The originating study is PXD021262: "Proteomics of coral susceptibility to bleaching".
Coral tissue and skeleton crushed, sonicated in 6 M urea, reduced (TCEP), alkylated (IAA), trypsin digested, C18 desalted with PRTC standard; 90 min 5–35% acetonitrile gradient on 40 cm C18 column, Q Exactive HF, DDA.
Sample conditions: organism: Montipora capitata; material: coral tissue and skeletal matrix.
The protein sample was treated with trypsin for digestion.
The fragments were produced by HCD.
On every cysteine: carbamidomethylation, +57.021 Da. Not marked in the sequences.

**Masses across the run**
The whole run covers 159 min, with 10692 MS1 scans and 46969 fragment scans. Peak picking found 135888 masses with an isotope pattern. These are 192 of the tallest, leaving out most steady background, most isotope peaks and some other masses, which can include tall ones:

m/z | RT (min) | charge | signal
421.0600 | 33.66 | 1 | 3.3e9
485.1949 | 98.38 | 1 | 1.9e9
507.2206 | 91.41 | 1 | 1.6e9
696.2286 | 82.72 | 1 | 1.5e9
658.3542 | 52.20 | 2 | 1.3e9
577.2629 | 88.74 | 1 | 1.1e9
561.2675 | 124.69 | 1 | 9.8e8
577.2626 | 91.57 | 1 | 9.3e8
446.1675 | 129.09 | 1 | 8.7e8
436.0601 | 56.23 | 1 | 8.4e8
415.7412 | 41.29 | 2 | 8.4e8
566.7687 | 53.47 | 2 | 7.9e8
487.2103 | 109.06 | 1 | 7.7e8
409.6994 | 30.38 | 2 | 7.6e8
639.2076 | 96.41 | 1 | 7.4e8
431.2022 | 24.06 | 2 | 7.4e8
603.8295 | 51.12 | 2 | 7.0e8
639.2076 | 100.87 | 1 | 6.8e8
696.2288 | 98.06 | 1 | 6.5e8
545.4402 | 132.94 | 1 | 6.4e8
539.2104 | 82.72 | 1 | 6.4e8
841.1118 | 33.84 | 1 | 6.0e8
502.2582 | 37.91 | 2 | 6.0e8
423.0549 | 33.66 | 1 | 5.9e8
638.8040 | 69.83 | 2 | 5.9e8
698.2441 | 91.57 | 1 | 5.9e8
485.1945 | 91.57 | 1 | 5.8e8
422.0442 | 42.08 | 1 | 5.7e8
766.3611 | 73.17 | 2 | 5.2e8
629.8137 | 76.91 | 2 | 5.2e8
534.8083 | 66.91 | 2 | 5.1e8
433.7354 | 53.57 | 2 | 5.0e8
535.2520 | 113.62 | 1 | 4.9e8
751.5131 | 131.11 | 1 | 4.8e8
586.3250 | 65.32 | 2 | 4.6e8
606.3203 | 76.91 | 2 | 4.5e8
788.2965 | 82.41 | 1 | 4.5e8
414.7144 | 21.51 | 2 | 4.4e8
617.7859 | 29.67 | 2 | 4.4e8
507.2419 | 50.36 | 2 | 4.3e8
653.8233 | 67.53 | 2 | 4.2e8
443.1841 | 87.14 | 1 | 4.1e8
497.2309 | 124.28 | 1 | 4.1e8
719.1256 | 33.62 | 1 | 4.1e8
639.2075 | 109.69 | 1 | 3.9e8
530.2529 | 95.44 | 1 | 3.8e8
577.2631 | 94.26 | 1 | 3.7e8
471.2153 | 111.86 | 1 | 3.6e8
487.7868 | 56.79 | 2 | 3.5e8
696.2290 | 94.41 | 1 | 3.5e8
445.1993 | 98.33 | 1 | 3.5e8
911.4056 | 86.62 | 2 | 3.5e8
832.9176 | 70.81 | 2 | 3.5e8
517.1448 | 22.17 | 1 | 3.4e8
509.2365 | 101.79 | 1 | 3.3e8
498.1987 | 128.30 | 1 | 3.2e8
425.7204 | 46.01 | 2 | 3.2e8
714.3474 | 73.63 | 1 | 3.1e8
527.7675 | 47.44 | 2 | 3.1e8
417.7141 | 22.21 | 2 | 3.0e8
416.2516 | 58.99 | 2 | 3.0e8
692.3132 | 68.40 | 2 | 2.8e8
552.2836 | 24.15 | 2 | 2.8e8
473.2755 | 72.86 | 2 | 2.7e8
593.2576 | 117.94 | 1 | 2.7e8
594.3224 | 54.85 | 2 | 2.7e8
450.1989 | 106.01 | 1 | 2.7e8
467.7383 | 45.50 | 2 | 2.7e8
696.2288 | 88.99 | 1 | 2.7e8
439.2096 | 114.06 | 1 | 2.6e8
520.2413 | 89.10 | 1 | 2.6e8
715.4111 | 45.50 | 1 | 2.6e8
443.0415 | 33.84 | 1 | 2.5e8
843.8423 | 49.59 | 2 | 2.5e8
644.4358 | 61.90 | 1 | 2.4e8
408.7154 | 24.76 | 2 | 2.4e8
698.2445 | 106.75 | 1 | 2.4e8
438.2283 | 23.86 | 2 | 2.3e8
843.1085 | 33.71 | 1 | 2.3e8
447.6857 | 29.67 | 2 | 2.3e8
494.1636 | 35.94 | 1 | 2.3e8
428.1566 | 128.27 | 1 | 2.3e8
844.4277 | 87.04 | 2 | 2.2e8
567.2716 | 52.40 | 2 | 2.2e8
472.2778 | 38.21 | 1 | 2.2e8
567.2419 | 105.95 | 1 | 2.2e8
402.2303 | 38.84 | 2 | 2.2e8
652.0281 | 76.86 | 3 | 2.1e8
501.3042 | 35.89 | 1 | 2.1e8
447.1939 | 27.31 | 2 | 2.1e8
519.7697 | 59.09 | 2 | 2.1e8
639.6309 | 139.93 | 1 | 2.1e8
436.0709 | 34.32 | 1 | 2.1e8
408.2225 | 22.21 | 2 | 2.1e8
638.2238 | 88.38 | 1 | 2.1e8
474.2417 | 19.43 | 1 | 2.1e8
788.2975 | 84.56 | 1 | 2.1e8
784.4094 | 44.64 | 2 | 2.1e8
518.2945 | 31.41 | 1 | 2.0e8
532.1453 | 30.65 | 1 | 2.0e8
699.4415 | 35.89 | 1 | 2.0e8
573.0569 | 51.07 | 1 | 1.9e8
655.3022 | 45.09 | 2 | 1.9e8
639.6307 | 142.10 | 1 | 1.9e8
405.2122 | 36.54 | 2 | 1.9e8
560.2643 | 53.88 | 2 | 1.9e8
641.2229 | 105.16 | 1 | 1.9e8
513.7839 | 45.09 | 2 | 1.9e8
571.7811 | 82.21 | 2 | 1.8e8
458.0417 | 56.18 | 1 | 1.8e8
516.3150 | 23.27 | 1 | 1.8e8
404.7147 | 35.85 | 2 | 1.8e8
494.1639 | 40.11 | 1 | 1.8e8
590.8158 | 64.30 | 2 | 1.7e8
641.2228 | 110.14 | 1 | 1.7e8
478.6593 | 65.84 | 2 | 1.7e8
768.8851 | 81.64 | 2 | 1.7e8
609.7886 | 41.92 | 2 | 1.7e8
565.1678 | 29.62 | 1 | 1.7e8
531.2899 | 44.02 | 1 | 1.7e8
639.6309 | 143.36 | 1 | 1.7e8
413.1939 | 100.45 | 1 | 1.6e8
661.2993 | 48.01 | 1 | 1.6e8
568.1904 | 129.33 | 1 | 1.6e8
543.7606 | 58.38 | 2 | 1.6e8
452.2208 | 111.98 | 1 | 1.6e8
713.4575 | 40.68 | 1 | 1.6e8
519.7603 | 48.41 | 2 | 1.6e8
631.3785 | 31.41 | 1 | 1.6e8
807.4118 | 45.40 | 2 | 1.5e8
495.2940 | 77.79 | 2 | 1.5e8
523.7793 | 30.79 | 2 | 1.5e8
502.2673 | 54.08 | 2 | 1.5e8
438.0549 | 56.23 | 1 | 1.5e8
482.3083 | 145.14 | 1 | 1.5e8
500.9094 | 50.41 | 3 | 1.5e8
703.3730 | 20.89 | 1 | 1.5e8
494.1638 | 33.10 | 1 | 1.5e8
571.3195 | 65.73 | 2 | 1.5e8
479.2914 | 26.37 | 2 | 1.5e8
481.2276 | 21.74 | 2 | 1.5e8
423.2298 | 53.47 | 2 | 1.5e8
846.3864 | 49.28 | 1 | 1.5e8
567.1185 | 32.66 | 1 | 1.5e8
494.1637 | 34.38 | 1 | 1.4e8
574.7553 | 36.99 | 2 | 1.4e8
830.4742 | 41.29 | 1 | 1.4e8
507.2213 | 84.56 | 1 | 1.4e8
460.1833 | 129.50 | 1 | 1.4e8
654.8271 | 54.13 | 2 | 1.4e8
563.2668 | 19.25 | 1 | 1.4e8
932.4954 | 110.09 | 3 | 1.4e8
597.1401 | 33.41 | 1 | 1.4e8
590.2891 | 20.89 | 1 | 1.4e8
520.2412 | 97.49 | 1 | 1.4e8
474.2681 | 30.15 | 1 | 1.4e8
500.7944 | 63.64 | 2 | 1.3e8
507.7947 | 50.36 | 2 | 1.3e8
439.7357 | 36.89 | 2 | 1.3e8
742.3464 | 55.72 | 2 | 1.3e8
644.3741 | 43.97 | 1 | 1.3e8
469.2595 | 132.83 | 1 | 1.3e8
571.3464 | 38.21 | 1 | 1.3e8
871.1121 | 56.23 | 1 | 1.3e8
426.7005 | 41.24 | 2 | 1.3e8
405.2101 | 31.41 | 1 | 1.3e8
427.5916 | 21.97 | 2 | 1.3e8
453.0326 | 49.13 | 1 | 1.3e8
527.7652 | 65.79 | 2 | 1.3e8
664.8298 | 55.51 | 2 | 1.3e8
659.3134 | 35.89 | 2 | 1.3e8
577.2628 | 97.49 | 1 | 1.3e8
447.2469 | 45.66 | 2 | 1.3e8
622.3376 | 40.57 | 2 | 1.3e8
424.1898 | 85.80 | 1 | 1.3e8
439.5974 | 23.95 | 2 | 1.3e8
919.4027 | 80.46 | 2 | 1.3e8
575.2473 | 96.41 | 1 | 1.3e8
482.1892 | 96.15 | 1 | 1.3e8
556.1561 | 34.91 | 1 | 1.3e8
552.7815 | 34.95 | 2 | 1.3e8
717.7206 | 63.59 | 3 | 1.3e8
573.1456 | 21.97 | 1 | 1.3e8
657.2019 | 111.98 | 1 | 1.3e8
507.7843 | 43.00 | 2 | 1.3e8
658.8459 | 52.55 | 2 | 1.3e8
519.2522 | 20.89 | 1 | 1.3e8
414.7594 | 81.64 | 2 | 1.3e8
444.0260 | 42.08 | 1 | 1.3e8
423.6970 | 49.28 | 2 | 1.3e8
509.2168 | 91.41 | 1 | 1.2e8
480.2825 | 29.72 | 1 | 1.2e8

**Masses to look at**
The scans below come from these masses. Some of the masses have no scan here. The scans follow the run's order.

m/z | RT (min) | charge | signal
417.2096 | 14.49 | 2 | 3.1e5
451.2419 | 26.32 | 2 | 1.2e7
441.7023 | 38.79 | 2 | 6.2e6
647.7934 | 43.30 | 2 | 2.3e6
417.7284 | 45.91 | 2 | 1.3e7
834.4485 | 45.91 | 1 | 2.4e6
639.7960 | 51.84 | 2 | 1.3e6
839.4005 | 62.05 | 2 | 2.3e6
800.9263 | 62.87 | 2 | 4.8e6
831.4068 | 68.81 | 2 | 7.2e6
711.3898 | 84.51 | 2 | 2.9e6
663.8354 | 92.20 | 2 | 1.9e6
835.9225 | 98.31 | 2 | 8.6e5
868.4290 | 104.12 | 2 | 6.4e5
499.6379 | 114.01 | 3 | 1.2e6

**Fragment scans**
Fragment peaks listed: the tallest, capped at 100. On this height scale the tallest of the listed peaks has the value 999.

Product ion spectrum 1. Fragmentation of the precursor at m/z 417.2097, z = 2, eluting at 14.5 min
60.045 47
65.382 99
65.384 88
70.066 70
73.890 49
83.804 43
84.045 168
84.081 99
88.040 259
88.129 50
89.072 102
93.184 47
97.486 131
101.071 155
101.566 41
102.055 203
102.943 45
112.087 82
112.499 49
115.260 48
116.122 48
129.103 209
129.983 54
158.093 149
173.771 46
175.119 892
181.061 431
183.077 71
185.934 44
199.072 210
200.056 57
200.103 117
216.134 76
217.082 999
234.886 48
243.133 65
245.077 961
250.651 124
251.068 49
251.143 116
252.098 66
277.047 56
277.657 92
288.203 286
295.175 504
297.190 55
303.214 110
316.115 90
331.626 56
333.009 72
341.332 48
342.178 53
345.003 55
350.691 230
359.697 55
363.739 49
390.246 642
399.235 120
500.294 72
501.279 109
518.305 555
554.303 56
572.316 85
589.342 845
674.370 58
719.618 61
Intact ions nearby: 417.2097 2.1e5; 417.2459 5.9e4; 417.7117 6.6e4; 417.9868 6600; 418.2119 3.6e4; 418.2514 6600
Proposed sequence: DEAQSKR (99%)
Marked peaks: {"217.082": "a2", "245.077": "b2", "175.119": "y1", "589.342": "y5", "390.246": "y3", "518.305": "y4", "295.175": "y5^2+", "88.040": "a1", "350.691": "y6-18^2+", "102.055": "imm. E", "84.045": "imm. E-18", "101.071": "imm. Q", "158.093": "y1-17", "250.651": "y4-18^2+", "200.103": "internal AQ", "251.143": "y4-17^2+", "303.214": "y2", "501.279": "y4-17", "84.081": "imm. K-17", "316.115": "b3", "572.316": "y5-17", "112.087": "imm. R-17", "216.134": "internal SK", "500.294": "y4-18", "359.697": "y6^2+", "60.045": "imm. S"}

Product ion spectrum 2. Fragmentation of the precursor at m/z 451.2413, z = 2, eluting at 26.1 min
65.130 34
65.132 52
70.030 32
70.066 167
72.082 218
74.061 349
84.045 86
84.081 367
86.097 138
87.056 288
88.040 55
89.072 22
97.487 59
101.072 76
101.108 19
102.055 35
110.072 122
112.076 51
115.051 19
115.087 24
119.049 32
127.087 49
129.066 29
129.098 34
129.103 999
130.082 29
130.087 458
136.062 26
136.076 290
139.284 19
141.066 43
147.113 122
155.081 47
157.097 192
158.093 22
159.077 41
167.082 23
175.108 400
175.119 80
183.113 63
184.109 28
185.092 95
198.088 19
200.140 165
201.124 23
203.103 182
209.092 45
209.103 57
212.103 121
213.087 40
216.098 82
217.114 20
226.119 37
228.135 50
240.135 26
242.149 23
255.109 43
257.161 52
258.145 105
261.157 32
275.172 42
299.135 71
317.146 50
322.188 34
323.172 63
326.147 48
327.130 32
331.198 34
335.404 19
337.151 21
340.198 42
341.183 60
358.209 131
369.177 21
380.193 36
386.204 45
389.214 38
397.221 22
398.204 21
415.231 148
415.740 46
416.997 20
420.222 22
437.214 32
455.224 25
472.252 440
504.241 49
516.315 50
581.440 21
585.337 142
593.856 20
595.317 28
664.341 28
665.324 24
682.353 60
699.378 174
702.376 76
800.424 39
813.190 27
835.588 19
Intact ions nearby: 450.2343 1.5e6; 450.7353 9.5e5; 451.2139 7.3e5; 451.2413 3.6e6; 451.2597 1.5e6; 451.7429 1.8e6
Proposed sequence: TTNIGGPNK (99%)
Marked peaks: {"129.103": "y1-18", "130.087": "y1-17", "472.252": "y5", "175.108": "a2", "84.081": "imm. K-17", "74.061": "a1", "87.056": "imm. N", "203.103": "b2", "699.378": "y7", "70.066": "imm. P", "415.231": "y4", "585.337": "y6", "86.097": "imm. L/I", "358.209": "y3", "147.113": "y1", "212.103": "internal GGP", "185.092": "b2-18", "299.135": "b3-18", "341.183": "y3-17", "682.353": "y7-17", "228.135": "internal IGG", "317.146": "b3", "326.147": "internal GGPN", "386.204": "internal TNIG", "340.198": "y3-18", "800.424": "y8", "261.157": "y2", "455.224": "y5-17", "397.221": "y4-18", "398.204": "y4-17", "101.108": "imm. K"}

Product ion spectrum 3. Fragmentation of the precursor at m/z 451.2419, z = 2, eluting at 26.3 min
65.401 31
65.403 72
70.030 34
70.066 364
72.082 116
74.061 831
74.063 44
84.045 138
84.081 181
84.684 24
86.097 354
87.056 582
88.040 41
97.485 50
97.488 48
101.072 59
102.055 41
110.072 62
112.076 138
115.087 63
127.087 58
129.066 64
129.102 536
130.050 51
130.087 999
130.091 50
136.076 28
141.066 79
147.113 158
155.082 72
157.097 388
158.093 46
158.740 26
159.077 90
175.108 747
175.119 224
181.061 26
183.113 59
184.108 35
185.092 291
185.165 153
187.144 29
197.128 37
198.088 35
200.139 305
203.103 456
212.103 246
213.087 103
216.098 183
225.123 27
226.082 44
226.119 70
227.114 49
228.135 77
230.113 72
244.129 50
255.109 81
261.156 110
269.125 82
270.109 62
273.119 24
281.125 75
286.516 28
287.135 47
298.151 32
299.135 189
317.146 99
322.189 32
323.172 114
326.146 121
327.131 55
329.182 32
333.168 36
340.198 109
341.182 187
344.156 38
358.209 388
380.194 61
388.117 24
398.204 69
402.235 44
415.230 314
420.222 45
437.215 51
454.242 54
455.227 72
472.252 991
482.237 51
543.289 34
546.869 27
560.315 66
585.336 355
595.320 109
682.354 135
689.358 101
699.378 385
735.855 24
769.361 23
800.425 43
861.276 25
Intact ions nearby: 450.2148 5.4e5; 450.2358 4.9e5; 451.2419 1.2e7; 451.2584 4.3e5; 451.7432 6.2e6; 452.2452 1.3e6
The same precursor as scan 2 and at about the same time. Shared peaks include scan 2's y1, y2, y3, y4, y5, y6, y7 and y8.
Proposed sequence: TTNIGGPNK (99%)
Marked peaks: {"130.087": "y1-17", "472.252": "y5", "74.061": "a1", "175.108": "a2", "87.056": "imm. N", "129.102": "y1-18", "203.103": "b2", "358.209": "y3", "699.378": "y7", "70.066": "imm. P", "585.336": "y6", "86.097": "imm. L/I", "415.230": "y4", "200.139": "internal NI-28", "185.092": "b2-18", "212.103": "internal PN", "299.135": "b3-18", "341.182": "y3-17", "216.098": "internal TN", "84.081": "imm. K-17", "147.113": "y1", "682.354": "y7-17", "326.146": "internal GGPN", "261.156": "y2", "340.198": "y3-18", "317.146": "b3", "269.125": "internal GPN", "228.135": "internal NI", "155.082": "internal GP", "455.227": "y5-17", "398.204": "y4-17", "127.087": "internal GP-28", "244.129": "y2-17", "800.425": "y8", "198.088": "internal TN-18", "184.108": "internal PN-28", "329.182": "internal TNI"}

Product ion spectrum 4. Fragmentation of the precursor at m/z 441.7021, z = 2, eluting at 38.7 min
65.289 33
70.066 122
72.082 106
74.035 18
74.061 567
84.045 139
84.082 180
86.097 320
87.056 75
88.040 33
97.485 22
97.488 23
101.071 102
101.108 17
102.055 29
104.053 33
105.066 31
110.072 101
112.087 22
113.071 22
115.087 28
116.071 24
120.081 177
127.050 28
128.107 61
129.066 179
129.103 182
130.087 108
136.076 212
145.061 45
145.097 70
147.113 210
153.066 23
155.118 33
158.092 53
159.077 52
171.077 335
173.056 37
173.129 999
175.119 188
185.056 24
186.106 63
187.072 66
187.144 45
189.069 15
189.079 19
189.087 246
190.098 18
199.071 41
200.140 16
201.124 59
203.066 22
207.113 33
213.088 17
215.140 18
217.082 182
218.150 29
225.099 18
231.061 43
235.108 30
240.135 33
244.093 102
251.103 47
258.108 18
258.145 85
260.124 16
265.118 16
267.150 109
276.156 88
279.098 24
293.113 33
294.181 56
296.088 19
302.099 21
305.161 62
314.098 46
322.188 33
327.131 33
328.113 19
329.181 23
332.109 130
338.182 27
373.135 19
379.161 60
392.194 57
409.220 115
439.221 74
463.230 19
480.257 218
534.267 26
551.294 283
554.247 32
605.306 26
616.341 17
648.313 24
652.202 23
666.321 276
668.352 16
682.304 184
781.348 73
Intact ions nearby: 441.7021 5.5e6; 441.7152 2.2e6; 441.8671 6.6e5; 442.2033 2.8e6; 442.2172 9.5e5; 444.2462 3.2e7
Proposed sequence: TDDAASFR (99%)
Marked peaks: {"74.061": "a1", "551.294": "y5", "666.321": "y6", "189.087": "a2", "480.257": "y4", "175.119": "y1", "217.082": "b2", "120.081": "imm. F", "332.109": "b3", "409.220": "y3", "781.348": "y7", "305.161": "y2-17", "392.194": "y3-17", "158.092": "y1-17", "314.098": "b3-18", "199.071": "b2-18", "322.188": "y2", "88.040": "imm. D", "534.267": "y5-17", "648.313": "y6-18", "112.087": "imm. R-17", "302.099": "internal DDA", "463.230": "y4-17", "373.135": "internal DDAA", "258.108": "internal DAA"}

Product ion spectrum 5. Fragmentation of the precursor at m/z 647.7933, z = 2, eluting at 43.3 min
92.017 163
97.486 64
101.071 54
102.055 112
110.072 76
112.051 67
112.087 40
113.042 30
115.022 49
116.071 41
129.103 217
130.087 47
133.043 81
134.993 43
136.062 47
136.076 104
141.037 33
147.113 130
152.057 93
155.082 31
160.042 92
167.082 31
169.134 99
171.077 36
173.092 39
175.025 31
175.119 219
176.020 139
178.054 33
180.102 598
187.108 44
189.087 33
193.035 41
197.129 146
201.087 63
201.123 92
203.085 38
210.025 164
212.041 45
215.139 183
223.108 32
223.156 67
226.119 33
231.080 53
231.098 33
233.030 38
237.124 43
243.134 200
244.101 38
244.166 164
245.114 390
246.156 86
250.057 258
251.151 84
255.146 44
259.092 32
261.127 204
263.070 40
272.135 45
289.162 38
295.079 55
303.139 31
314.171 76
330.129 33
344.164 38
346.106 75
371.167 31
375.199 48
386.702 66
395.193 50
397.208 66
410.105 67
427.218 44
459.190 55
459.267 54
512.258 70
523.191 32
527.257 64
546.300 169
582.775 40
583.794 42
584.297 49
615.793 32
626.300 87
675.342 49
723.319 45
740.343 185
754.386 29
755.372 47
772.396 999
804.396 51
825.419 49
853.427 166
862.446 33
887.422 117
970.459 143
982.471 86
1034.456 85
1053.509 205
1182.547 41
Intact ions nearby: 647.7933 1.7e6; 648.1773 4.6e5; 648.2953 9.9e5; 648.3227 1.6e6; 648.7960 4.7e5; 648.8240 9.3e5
Proposed sequence: LM[Oxidation]M[Oxidation]DPESGLNR (99%)
Marked peaks: {"772.396": "y7", "175.119": "y1", "261.127": "b2", "546.300": "y5", "197.129": "b2-64", "970.459": "y9-64", "887.422": "y8", "102.055": "imm. E", "1034.456": "y9", "410.105": "internal M[Oxidation]M[Oxidation]D", "386.702": "y7^2+", "459.190": "b4-64", "459.267": "y4", "675.342": "y6", "755.372": "y7-17", "272.135": "y2-17", "112.087": "imm. R-17", "344.164": "b3-64", "289.162": "y2", "523.191": "b4", "615.793": "prec-64^2+", "754.386": "y7-18"}
Likely co-fragmented peptide: LEAELNNHEAR (2+), giving b2 243.134, y2 246.156, b3 314.171, y3 375.199, y4 512.258, y5 626.300, y6 740.343, y7 853.427, y8 982.471, y9 1053.509, y10 1182.547

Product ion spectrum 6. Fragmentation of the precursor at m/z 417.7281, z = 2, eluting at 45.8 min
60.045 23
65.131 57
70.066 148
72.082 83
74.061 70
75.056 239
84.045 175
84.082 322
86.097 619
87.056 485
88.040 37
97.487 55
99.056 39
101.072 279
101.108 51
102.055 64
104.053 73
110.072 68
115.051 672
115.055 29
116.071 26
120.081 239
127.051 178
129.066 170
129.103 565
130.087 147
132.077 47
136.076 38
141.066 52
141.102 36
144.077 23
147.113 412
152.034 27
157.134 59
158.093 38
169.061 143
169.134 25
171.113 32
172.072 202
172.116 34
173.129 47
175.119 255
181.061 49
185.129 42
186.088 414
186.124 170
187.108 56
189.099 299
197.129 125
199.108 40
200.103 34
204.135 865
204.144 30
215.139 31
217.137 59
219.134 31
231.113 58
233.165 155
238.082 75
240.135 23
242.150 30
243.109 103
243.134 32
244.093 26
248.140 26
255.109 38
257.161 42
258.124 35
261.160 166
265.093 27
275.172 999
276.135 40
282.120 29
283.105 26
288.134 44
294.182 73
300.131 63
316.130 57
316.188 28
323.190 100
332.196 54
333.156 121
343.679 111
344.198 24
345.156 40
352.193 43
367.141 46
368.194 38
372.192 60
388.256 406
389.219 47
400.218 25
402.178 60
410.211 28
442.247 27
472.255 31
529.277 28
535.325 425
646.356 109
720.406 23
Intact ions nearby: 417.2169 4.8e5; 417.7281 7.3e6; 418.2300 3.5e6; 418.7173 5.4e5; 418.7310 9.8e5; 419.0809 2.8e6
Proposed sequence: GGGQFLAGK (95%)
Marked peaks: {"275.172": "y3", "204.135": "y2", "115.051": "b2", "86.097": "imm. L/I", "129.103": "y1-18", "87.056": "a2", "535.325": "y5", "186.088": "internal GQ", "147.113": "y1", "388.256": "y4", "84.082": "imm. K-17", "101.072": "imm. Q", "120.081": "imm. F", "172.072": "b3", "84.045": "imm. Q-17", "186.124": "y2-18", "129.066": "internal AG", "261.160": "internal FL", "233.165": "internal FL-28", "130.087": "y1-17", "333.156": "internal GQF", "646.356": "y6-17", "243.109": "internal GGQ", "300.131": "b4", "157.134": "internal LA-28", "187.108": "y2-17", "332.196": "y6^2+", "101.108": "imm. K", "389.219": "y8^2+", "352.193": "y7-17^2+", "257.161": "y3-18", "185.129": "internal LA", "276.135": "internal QF", "158.093": "internal GQ-28", "242.150": "internal LAG", "282.120": "b4-18", "248.140": "internal QF-28", "283.105": "b4-17", "144.077": "a3", "720.406": "y7"}

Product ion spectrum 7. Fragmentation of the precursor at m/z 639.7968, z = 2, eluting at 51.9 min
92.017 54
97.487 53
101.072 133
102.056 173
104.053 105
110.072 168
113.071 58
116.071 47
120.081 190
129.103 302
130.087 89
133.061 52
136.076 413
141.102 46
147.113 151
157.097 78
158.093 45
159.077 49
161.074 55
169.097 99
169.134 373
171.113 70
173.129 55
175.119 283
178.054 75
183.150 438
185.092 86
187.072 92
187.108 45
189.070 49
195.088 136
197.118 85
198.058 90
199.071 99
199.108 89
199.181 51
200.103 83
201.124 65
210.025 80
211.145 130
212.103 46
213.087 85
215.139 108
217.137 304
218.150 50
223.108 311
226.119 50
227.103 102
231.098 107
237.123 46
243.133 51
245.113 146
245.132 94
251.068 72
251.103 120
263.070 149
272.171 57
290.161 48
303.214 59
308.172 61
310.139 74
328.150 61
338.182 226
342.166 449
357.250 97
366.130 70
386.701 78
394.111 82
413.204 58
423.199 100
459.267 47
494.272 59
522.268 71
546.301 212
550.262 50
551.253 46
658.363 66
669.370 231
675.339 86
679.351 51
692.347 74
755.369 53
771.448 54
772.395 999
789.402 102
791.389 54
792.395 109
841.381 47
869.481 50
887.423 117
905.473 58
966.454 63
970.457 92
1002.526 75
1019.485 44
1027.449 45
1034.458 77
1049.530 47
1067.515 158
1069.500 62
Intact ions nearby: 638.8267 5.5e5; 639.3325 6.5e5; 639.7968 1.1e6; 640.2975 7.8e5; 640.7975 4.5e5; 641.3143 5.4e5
Compared with scan 5, this peptide measures about 15.99 Da lighter. Shared peaks include scan 5's y1, y4, y5, y6, y7, y7^2+, y8 and y9. Shifted by that mass: scan 5's b2 to 245.132.
Proposed sequence: LMM[Oxidation]DPESGLNR (99%)
Marked peaks: {"772.395": "y7", "217.137": "a2", "175.119": "y1", "546.301": "y5", "102.056": "imm. E", "887.423": "y8", "104.053": "imm. M", "245.132": "b2", "970.457": "y9-64", "675.339": "y6", "394.111": "internal MM[Oxidation]D", "386.701": "y7^2+", "1034.458": "y9", "755.369": "y7-17", "459.267": "y4", "158.093": "y1-17"}

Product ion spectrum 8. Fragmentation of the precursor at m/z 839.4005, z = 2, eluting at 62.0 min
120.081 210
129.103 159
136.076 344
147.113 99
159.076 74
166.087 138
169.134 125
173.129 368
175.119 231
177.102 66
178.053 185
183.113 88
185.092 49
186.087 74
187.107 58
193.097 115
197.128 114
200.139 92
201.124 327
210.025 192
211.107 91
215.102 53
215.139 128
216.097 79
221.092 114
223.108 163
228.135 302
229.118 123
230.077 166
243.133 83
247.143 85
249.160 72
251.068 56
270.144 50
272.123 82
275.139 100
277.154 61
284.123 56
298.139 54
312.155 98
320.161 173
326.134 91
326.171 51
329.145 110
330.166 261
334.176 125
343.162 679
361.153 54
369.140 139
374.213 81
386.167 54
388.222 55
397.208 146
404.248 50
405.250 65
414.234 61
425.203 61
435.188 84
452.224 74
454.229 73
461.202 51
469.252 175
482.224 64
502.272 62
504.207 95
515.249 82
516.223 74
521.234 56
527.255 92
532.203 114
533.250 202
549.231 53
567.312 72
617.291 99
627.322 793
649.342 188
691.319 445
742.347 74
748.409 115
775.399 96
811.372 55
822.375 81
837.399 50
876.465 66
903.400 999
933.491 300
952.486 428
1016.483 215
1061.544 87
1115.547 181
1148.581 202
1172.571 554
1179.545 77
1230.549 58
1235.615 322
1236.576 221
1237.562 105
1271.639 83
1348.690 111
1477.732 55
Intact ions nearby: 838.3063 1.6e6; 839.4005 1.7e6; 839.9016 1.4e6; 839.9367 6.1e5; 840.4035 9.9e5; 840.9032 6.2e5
Proposed sequence: LNDVGYLPDGTPM[Oxidation]NR (45%); INDVGYLPDGTPM[Oxidation]NR (45%); LNDVGYLPDGTP[Oxidation]MNR (10%)
Marked peaks for the leading candidate: {"903.400": "y8", "627.322": "y6-64", "343.162": "b3", "1172.571": "y11-64", "691.319": "y6", "952.486": "y9-64", "136.076": "imm. Y", "228.135": "b2", "175.119": "y1", "1236.576": "y11", "1016.483": "y9", "533.250": "y4", "1115.547": "y10-64", "469.252": "y4-64", "320.161": "internal VGY", "334.176": "internal GYL", "329.145": "internal NDV", "775.399": "b7", "200.139": "a2", "326.134": "b3-17", "211.107": "b2-17", "435.188": "internal DVGY", "1271.639": "y12-64", "272.123": "internal DVG", "1179.545": "y10", "742.347": "y7-64", "516.223": "y4-17", "482.224": "b5-17", "425.203": "b4-17", "386.167": "internal NDVG", "326.171": "internal LPD"}

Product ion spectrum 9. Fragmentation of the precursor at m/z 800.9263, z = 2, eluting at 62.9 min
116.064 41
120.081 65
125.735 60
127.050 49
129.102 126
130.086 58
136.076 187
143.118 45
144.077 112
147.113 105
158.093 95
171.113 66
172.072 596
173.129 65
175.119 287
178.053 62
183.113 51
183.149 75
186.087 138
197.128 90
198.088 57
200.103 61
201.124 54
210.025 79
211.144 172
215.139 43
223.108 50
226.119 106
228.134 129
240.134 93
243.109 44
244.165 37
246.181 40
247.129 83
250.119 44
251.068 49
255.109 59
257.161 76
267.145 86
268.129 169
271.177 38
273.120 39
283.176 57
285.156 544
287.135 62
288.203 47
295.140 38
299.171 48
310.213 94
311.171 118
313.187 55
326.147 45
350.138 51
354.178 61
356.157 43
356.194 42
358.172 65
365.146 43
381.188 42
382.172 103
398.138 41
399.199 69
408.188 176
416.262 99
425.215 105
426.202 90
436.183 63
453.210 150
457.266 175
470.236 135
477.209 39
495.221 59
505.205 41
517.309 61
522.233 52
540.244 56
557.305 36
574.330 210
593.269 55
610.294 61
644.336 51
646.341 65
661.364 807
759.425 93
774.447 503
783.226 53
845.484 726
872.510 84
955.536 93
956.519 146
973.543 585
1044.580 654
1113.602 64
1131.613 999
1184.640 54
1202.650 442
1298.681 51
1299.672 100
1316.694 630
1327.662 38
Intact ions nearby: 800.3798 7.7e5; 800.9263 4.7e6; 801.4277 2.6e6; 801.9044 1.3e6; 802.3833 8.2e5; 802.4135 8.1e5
Proposed sequence: NGLNASAQAISGTGALR (99%)
Marked peaks: {"1131.613": "y12", "661.364": "y7", "845.484": "y9", "1044.580": "y11", "1316.694": "y14", "172.072": "b2", "973.543": "y10", "285.156": "b3", "774.447": "y8", "1202.650": "y13", "175.119": "y1", "574.330": "y6", "268.129": "b3-17", "453.210": "b5-17", "956.519": "y10-17", "186.087": "internal NA", "470.236": "b5", "228.134": "internal LN", "144.077": "a2", "382.172": "b4-17", "1299.672": "y14-17", "416.262": "y4", "158.093": "y1-17", "955.536": "y10-18", "267.145": "b3-18", "257.161": "a3", "399.199": "b4", "171.113": "internal GL", "358.172": "internal ASAQ", "173.129": "internal IS-28", "1113.602": "y12-18", "287.135": "internal SAQ", "200.103": "internal AQ", "517.309": "y5", "610.294": "b7-18", "255.109": "internal NAS-18", "540.244": "b6-17", "313.187": "internal QAI", "201.124": "internal IS", "1184.640": "y13-18", "183.113": "internal IS-18", "1298.681": "y14-18", "644.336": "y7-17", "299.171": "internal LNA", "288.203": "y2", "143.118": "internal GL-28", "381.188": "b4-18", "356.194": "internal GLNA", "273.120": "internal NAS", "271.177": "y2-17", "557.305": "y6-17"}

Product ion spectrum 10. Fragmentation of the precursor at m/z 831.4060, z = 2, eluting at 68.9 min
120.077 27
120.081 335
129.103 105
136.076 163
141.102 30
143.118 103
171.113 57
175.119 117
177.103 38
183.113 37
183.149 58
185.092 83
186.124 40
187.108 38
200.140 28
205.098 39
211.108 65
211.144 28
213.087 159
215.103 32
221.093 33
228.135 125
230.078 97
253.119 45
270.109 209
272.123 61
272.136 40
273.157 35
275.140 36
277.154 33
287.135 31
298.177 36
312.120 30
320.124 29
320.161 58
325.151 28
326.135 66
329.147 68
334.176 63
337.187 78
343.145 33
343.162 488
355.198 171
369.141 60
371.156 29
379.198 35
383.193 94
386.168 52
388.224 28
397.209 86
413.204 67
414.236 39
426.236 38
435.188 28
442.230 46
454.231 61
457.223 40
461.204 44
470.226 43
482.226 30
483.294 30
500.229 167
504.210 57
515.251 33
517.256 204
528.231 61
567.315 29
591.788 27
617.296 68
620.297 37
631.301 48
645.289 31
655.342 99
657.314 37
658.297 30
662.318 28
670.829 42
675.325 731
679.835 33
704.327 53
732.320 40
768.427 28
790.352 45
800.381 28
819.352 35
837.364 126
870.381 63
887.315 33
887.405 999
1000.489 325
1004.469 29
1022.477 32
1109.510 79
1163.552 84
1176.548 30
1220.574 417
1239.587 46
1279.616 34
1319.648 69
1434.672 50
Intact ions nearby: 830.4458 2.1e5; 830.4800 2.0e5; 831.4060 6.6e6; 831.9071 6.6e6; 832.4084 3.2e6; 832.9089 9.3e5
Proposed sequence: LNDVGYLPDGTPMNR (50%); INDVGYLPDGTPMNR (50%)
Marked peaks for the leading candidate: {"887.405": "y8", "675.325": "y6", "343.162": "b3", "1220.574": "y11", "1000.489": "y9", "270.109": "internal PDG", "517.256": "y4", "500.229": "y4-17", "136.076": "imm. Y", "213.087": "internal PD", "228.135": "b2", "175.119": "y1", "230.078": "internal ND", "383.193": "internal LPDG", "1163.552": "y10", "185.092": "internal PD-28", "1319.648": "y12", "329.147": "internal NDV", "326.135": "b3-17", "211.108": "b2-17", "334.176": "internal GYL", "870.381": "y8-17", "272.123": "internal DVG", "320.161": "internal VGY", "183.149": "internal LP-28", "386.168": "internal NDVG", "1434.672": "y13", "442.230": "b4", "790.352": "y7", "272.136": "y2-17", "414.236": "a4", "187.108": "internal DV-28", "657.314": "y6-18", "343.145": "internal PMN", "277.154": "internal YL", "221.093": "internal GY", "215.103": "internal DV", "645.289": "b6-17", "658.297": "y6-17", "482.226": "b5-17", "371.156": "internal PDGT", "435.188": "internal DVGY", "662.318": "b6", "325.151": "b3-18", "211.144": "internal LP", "200.140": "a2"}

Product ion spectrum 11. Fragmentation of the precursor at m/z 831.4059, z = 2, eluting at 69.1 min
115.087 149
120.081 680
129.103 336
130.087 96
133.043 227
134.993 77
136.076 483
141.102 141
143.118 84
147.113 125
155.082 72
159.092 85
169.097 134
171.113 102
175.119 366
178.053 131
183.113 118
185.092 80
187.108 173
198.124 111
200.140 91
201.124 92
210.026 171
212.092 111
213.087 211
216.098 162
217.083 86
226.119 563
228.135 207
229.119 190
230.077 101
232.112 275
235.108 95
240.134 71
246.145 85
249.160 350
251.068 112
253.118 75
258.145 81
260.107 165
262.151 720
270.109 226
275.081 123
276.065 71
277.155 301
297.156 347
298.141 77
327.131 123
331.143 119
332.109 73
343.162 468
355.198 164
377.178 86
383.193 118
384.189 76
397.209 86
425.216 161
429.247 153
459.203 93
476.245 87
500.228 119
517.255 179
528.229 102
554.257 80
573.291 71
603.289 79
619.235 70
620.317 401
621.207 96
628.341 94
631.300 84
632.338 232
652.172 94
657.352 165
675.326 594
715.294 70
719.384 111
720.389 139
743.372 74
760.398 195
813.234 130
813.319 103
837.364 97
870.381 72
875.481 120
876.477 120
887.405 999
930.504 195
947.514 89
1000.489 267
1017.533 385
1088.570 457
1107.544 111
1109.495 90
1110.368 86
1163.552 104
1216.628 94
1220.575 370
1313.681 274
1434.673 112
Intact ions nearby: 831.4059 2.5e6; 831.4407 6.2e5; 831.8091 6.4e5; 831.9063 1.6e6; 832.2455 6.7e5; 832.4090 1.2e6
Proposed sequence: LNDVGYLPDGTPMNR (50%); INDVGYLPDGTPMNR (50%)
Marked peaks for the leading candidate: {"887.405": "y8", "675.326": "y6", "136.076": "imm. Y", "343.162": "b3", "1220.575": "y11", "175.119": "y1", "1000.489": "y9", "270.109": "internal PDG", "228.135": "b2", "517.255": "y4", "500.228": "y4-17", "383.193": "internal LPDG", "1434.673": "y13", "1163.552": "y10", "200.140": "a2", "870.381": "y8-17"}

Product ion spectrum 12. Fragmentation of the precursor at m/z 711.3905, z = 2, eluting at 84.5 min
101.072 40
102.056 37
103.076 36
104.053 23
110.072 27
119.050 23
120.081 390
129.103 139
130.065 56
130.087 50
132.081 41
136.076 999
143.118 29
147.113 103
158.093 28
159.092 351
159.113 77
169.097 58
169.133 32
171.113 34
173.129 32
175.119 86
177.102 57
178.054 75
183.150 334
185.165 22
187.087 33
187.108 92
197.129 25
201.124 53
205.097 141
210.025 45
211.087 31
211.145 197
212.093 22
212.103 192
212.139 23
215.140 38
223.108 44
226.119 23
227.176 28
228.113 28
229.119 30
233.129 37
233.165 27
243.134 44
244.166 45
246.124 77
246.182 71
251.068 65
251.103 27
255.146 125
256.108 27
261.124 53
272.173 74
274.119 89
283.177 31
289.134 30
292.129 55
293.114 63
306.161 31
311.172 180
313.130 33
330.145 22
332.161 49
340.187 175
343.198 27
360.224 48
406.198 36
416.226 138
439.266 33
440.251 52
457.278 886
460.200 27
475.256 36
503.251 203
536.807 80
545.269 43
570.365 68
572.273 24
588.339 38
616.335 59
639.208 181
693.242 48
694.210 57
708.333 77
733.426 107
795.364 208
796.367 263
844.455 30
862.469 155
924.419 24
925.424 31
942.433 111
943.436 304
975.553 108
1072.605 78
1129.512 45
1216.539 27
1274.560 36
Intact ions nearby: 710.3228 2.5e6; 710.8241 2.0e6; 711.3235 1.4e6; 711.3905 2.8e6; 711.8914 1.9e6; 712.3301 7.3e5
Proposed sequence: VSYPLEYIPNVK (99%)
Marked peaks: {"136.076": "imm. Y", "457.278": "y4", "503.251": "internal YPLE", "311.172": "internal PNV", "340.187": "internal PLE", "862.469": "y7", "129.103": "y1-18", "975.553": "y8", "733.426": "y6", "147.113": "y1", "187.108": "b2", "536.807": "y9^2+", "1072.605": "y9", "159.113": "a2", "246.182": "y2", "570.365": "y5", "616.335": "internal PLEYI", "169.097": "b2-18", "440.251": "y4-17", "130.087": "y1-17", "332.161": "b3-18", "360.224": "y3", "102.056": "imm. E", "406.198": "internal LEY", "439.266": "y4-18", "844.455": "y7-18", "343.198": "y3-17"}

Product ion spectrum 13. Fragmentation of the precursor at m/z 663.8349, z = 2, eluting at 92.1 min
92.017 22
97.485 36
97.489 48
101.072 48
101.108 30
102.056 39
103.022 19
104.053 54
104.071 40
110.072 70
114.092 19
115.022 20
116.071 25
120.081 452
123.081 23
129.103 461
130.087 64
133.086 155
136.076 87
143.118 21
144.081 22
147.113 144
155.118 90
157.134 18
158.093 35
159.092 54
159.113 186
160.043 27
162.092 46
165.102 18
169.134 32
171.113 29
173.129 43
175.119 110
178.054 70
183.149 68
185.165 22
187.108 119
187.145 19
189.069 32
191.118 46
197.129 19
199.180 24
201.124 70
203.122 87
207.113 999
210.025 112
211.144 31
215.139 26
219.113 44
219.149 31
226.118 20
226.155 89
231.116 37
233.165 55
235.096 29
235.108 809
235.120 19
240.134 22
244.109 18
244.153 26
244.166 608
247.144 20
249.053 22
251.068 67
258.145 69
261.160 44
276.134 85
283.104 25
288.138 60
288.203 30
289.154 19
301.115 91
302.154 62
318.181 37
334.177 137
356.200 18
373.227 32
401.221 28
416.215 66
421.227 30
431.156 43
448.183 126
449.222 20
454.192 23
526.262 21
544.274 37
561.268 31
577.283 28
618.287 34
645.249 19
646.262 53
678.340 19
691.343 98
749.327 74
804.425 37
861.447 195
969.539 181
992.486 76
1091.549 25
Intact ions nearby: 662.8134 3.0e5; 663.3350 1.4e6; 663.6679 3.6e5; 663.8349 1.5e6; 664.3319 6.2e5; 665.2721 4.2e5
Proposed sequence: SFVMGLFQGDPK at M+1 (99%)
Marked peaks: {"207.113": "a2", "235.108": "b2", "244.166": "y2", "129.103": "y1-18", "120.081": "imm. F", "861.447": "y8", "147.113": "y1", "334.177": "b3", "448.183": "internal FQGD", "691.343": "y6", "301.115": "internal QGD", "226.155": "y2-18", "203.122": "internal VM-28", "276.134": "internal FQ", "992.486": "y9", "416.215": "y4", "130.087": "y1-17", "302.154": "internal MGL", "288.138": "internal VMG", "233.165": "internal LF-28", "104.053": "imm. M", "101.072": "imm. Q", "261.160": "internal LF", "231.116": "internal VM", "318.181": "internal GLF", "544.274": "y5", "804.425": "y7", "189.069": "internal MG", "219.149": "internal FV-28", "101.108": "imm. K", "171.113": "internal GL", "401.221": "internal VMGL", "1091.549": "y10", "143.118": "internal GL-28", "526.262": "y5-18", "449.222": "internal MGLF", "247.144": "internal FV"}

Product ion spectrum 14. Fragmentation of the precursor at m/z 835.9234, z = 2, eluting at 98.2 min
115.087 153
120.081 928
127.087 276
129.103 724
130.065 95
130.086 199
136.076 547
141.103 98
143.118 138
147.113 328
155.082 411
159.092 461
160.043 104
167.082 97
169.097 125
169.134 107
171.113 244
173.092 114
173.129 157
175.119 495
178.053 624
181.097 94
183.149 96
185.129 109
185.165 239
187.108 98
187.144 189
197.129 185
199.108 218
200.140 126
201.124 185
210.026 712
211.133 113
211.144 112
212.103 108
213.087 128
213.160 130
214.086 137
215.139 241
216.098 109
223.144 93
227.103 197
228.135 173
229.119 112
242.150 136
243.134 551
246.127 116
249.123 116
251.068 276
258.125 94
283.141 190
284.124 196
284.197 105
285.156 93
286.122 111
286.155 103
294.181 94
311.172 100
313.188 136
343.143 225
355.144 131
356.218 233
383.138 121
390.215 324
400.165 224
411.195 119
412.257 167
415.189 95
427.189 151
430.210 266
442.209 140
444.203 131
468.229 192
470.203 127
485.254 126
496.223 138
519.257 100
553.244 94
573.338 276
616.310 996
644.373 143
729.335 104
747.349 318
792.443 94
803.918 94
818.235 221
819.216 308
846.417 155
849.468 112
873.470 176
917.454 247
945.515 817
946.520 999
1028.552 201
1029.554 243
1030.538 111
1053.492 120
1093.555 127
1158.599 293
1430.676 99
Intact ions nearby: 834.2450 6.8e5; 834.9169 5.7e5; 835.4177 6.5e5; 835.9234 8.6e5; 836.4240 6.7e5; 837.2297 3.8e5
Proposed sequence: GPMNIGAIAVMPEGWK (99%)
Marked peaks: {"616.310": "y5", "129.103": "y1-18", "159.092": "imm. W", "155.082": "b2", "147.113": "y1", "390.215": "y3", "747.349": "y6", "1158.599": "y11", "127.087": "a2", "917.454": "y8", "343.143": "internal PMN", "400.165": "b4", "130.086": "y1-17", "284.124": "internal PEG", "846.417": "y7", "496.223": "b5-17", "313.188": "internal GAIA", "242.150": "internal IGA", "470.203": "internal PEGW", "383.138": "b4-17", "286.122": "b3", "1030.538": "y9", "284.197": "internal IAV", "729.335": "y6-18", "519.257": "y4", "258.125": "a3", "553.244": "b6-17", "285.156": "internal NIG"}

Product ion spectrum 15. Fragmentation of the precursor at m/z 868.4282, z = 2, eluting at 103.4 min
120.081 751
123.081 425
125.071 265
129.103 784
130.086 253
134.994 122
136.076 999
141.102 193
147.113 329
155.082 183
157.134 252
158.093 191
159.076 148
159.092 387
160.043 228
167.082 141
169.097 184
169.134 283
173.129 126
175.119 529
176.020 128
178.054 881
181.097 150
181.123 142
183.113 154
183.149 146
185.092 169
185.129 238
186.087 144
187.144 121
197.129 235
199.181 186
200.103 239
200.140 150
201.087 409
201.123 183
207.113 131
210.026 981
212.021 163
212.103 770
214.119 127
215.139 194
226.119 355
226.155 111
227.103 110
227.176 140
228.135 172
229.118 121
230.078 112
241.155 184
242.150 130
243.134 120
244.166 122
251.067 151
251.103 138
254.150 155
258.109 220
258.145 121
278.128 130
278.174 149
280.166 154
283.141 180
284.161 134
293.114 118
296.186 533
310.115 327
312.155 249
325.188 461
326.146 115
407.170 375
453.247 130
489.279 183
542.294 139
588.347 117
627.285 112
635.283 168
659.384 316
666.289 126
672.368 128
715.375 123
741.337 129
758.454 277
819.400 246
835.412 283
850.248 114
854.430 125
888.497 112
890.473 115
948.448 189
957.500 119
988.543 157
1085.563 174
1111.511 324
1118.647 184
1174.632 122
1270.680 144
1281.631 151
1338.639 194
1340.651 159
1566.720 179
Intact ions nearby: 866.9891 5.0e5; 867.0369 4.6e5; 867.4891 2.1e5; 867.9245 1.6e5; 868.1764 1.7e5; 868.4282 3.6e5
Proposed sequence: not identified

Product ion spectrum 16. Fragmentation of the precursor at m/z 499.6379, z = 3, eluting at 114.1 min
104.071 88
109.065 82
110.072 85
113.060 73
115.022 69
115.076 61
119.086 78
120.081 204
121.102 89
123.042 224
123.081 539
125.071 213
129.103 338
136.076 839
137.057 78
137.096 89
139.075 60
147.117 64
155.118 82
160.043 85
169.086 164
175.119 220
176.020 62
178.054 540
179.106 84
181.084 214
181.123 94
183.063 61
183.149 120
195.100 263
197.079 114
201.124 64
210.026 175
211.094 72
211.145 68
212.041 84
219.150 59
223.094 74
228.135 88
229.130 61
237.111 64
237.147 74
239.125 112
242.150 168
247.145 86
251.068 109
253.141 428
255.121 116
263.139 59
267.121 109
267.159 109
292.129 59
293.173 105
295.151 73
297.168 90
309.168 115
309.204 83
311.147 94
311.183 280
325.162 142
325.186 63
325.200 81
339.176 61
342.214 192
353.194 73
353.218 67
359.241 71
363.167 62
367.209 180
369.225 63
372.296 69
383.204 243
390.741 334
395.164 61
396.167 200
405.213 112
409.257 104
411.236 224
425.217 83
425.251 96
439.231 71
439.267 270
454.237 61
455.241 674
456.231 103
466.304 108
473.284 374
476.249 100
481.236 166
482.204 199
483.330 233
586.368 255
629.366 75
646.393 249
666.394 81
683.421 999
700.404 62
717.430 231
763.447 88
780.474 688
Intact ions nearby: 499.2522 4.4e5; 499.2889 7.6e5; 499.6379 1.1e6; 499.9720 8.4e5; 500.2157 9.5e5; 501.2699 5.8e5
Proposed sequence: unknown

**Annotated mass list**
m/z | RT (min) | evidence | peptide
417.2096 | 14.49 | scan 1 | DEAQSKR
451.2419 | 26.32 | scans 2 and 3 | TTNIGGPNK
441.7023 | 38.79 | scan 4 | TDDAASFR
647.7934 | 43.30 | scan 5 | LM[Oxidation]M[Oxidation]DPESGLNR
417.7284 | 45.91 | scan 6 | GGGQFLAGK
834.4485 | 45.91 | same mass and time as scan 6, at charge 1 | GGGQFLAGK
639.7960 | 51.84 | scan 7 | LMM[Oxidation]DPESGLNR
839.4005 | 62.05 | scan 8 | LNDVGYLPDGTPM[Oxidation]NR (site uncertain)
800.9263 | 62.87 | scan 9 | NGLNASAQAISGTGALR
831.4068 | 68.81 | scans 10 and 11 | LNDVGYLPDGTPMNR (I or L uncertain)
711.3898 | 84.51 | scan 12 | VSYPLEYIPNVK
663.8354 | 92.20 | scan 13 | SFVMGLFQGDPK at M+1
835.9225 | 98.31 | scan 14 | GPMNIGAIAVMPEGWK
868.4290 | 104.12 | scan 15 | no label
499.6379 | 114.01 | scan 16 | no label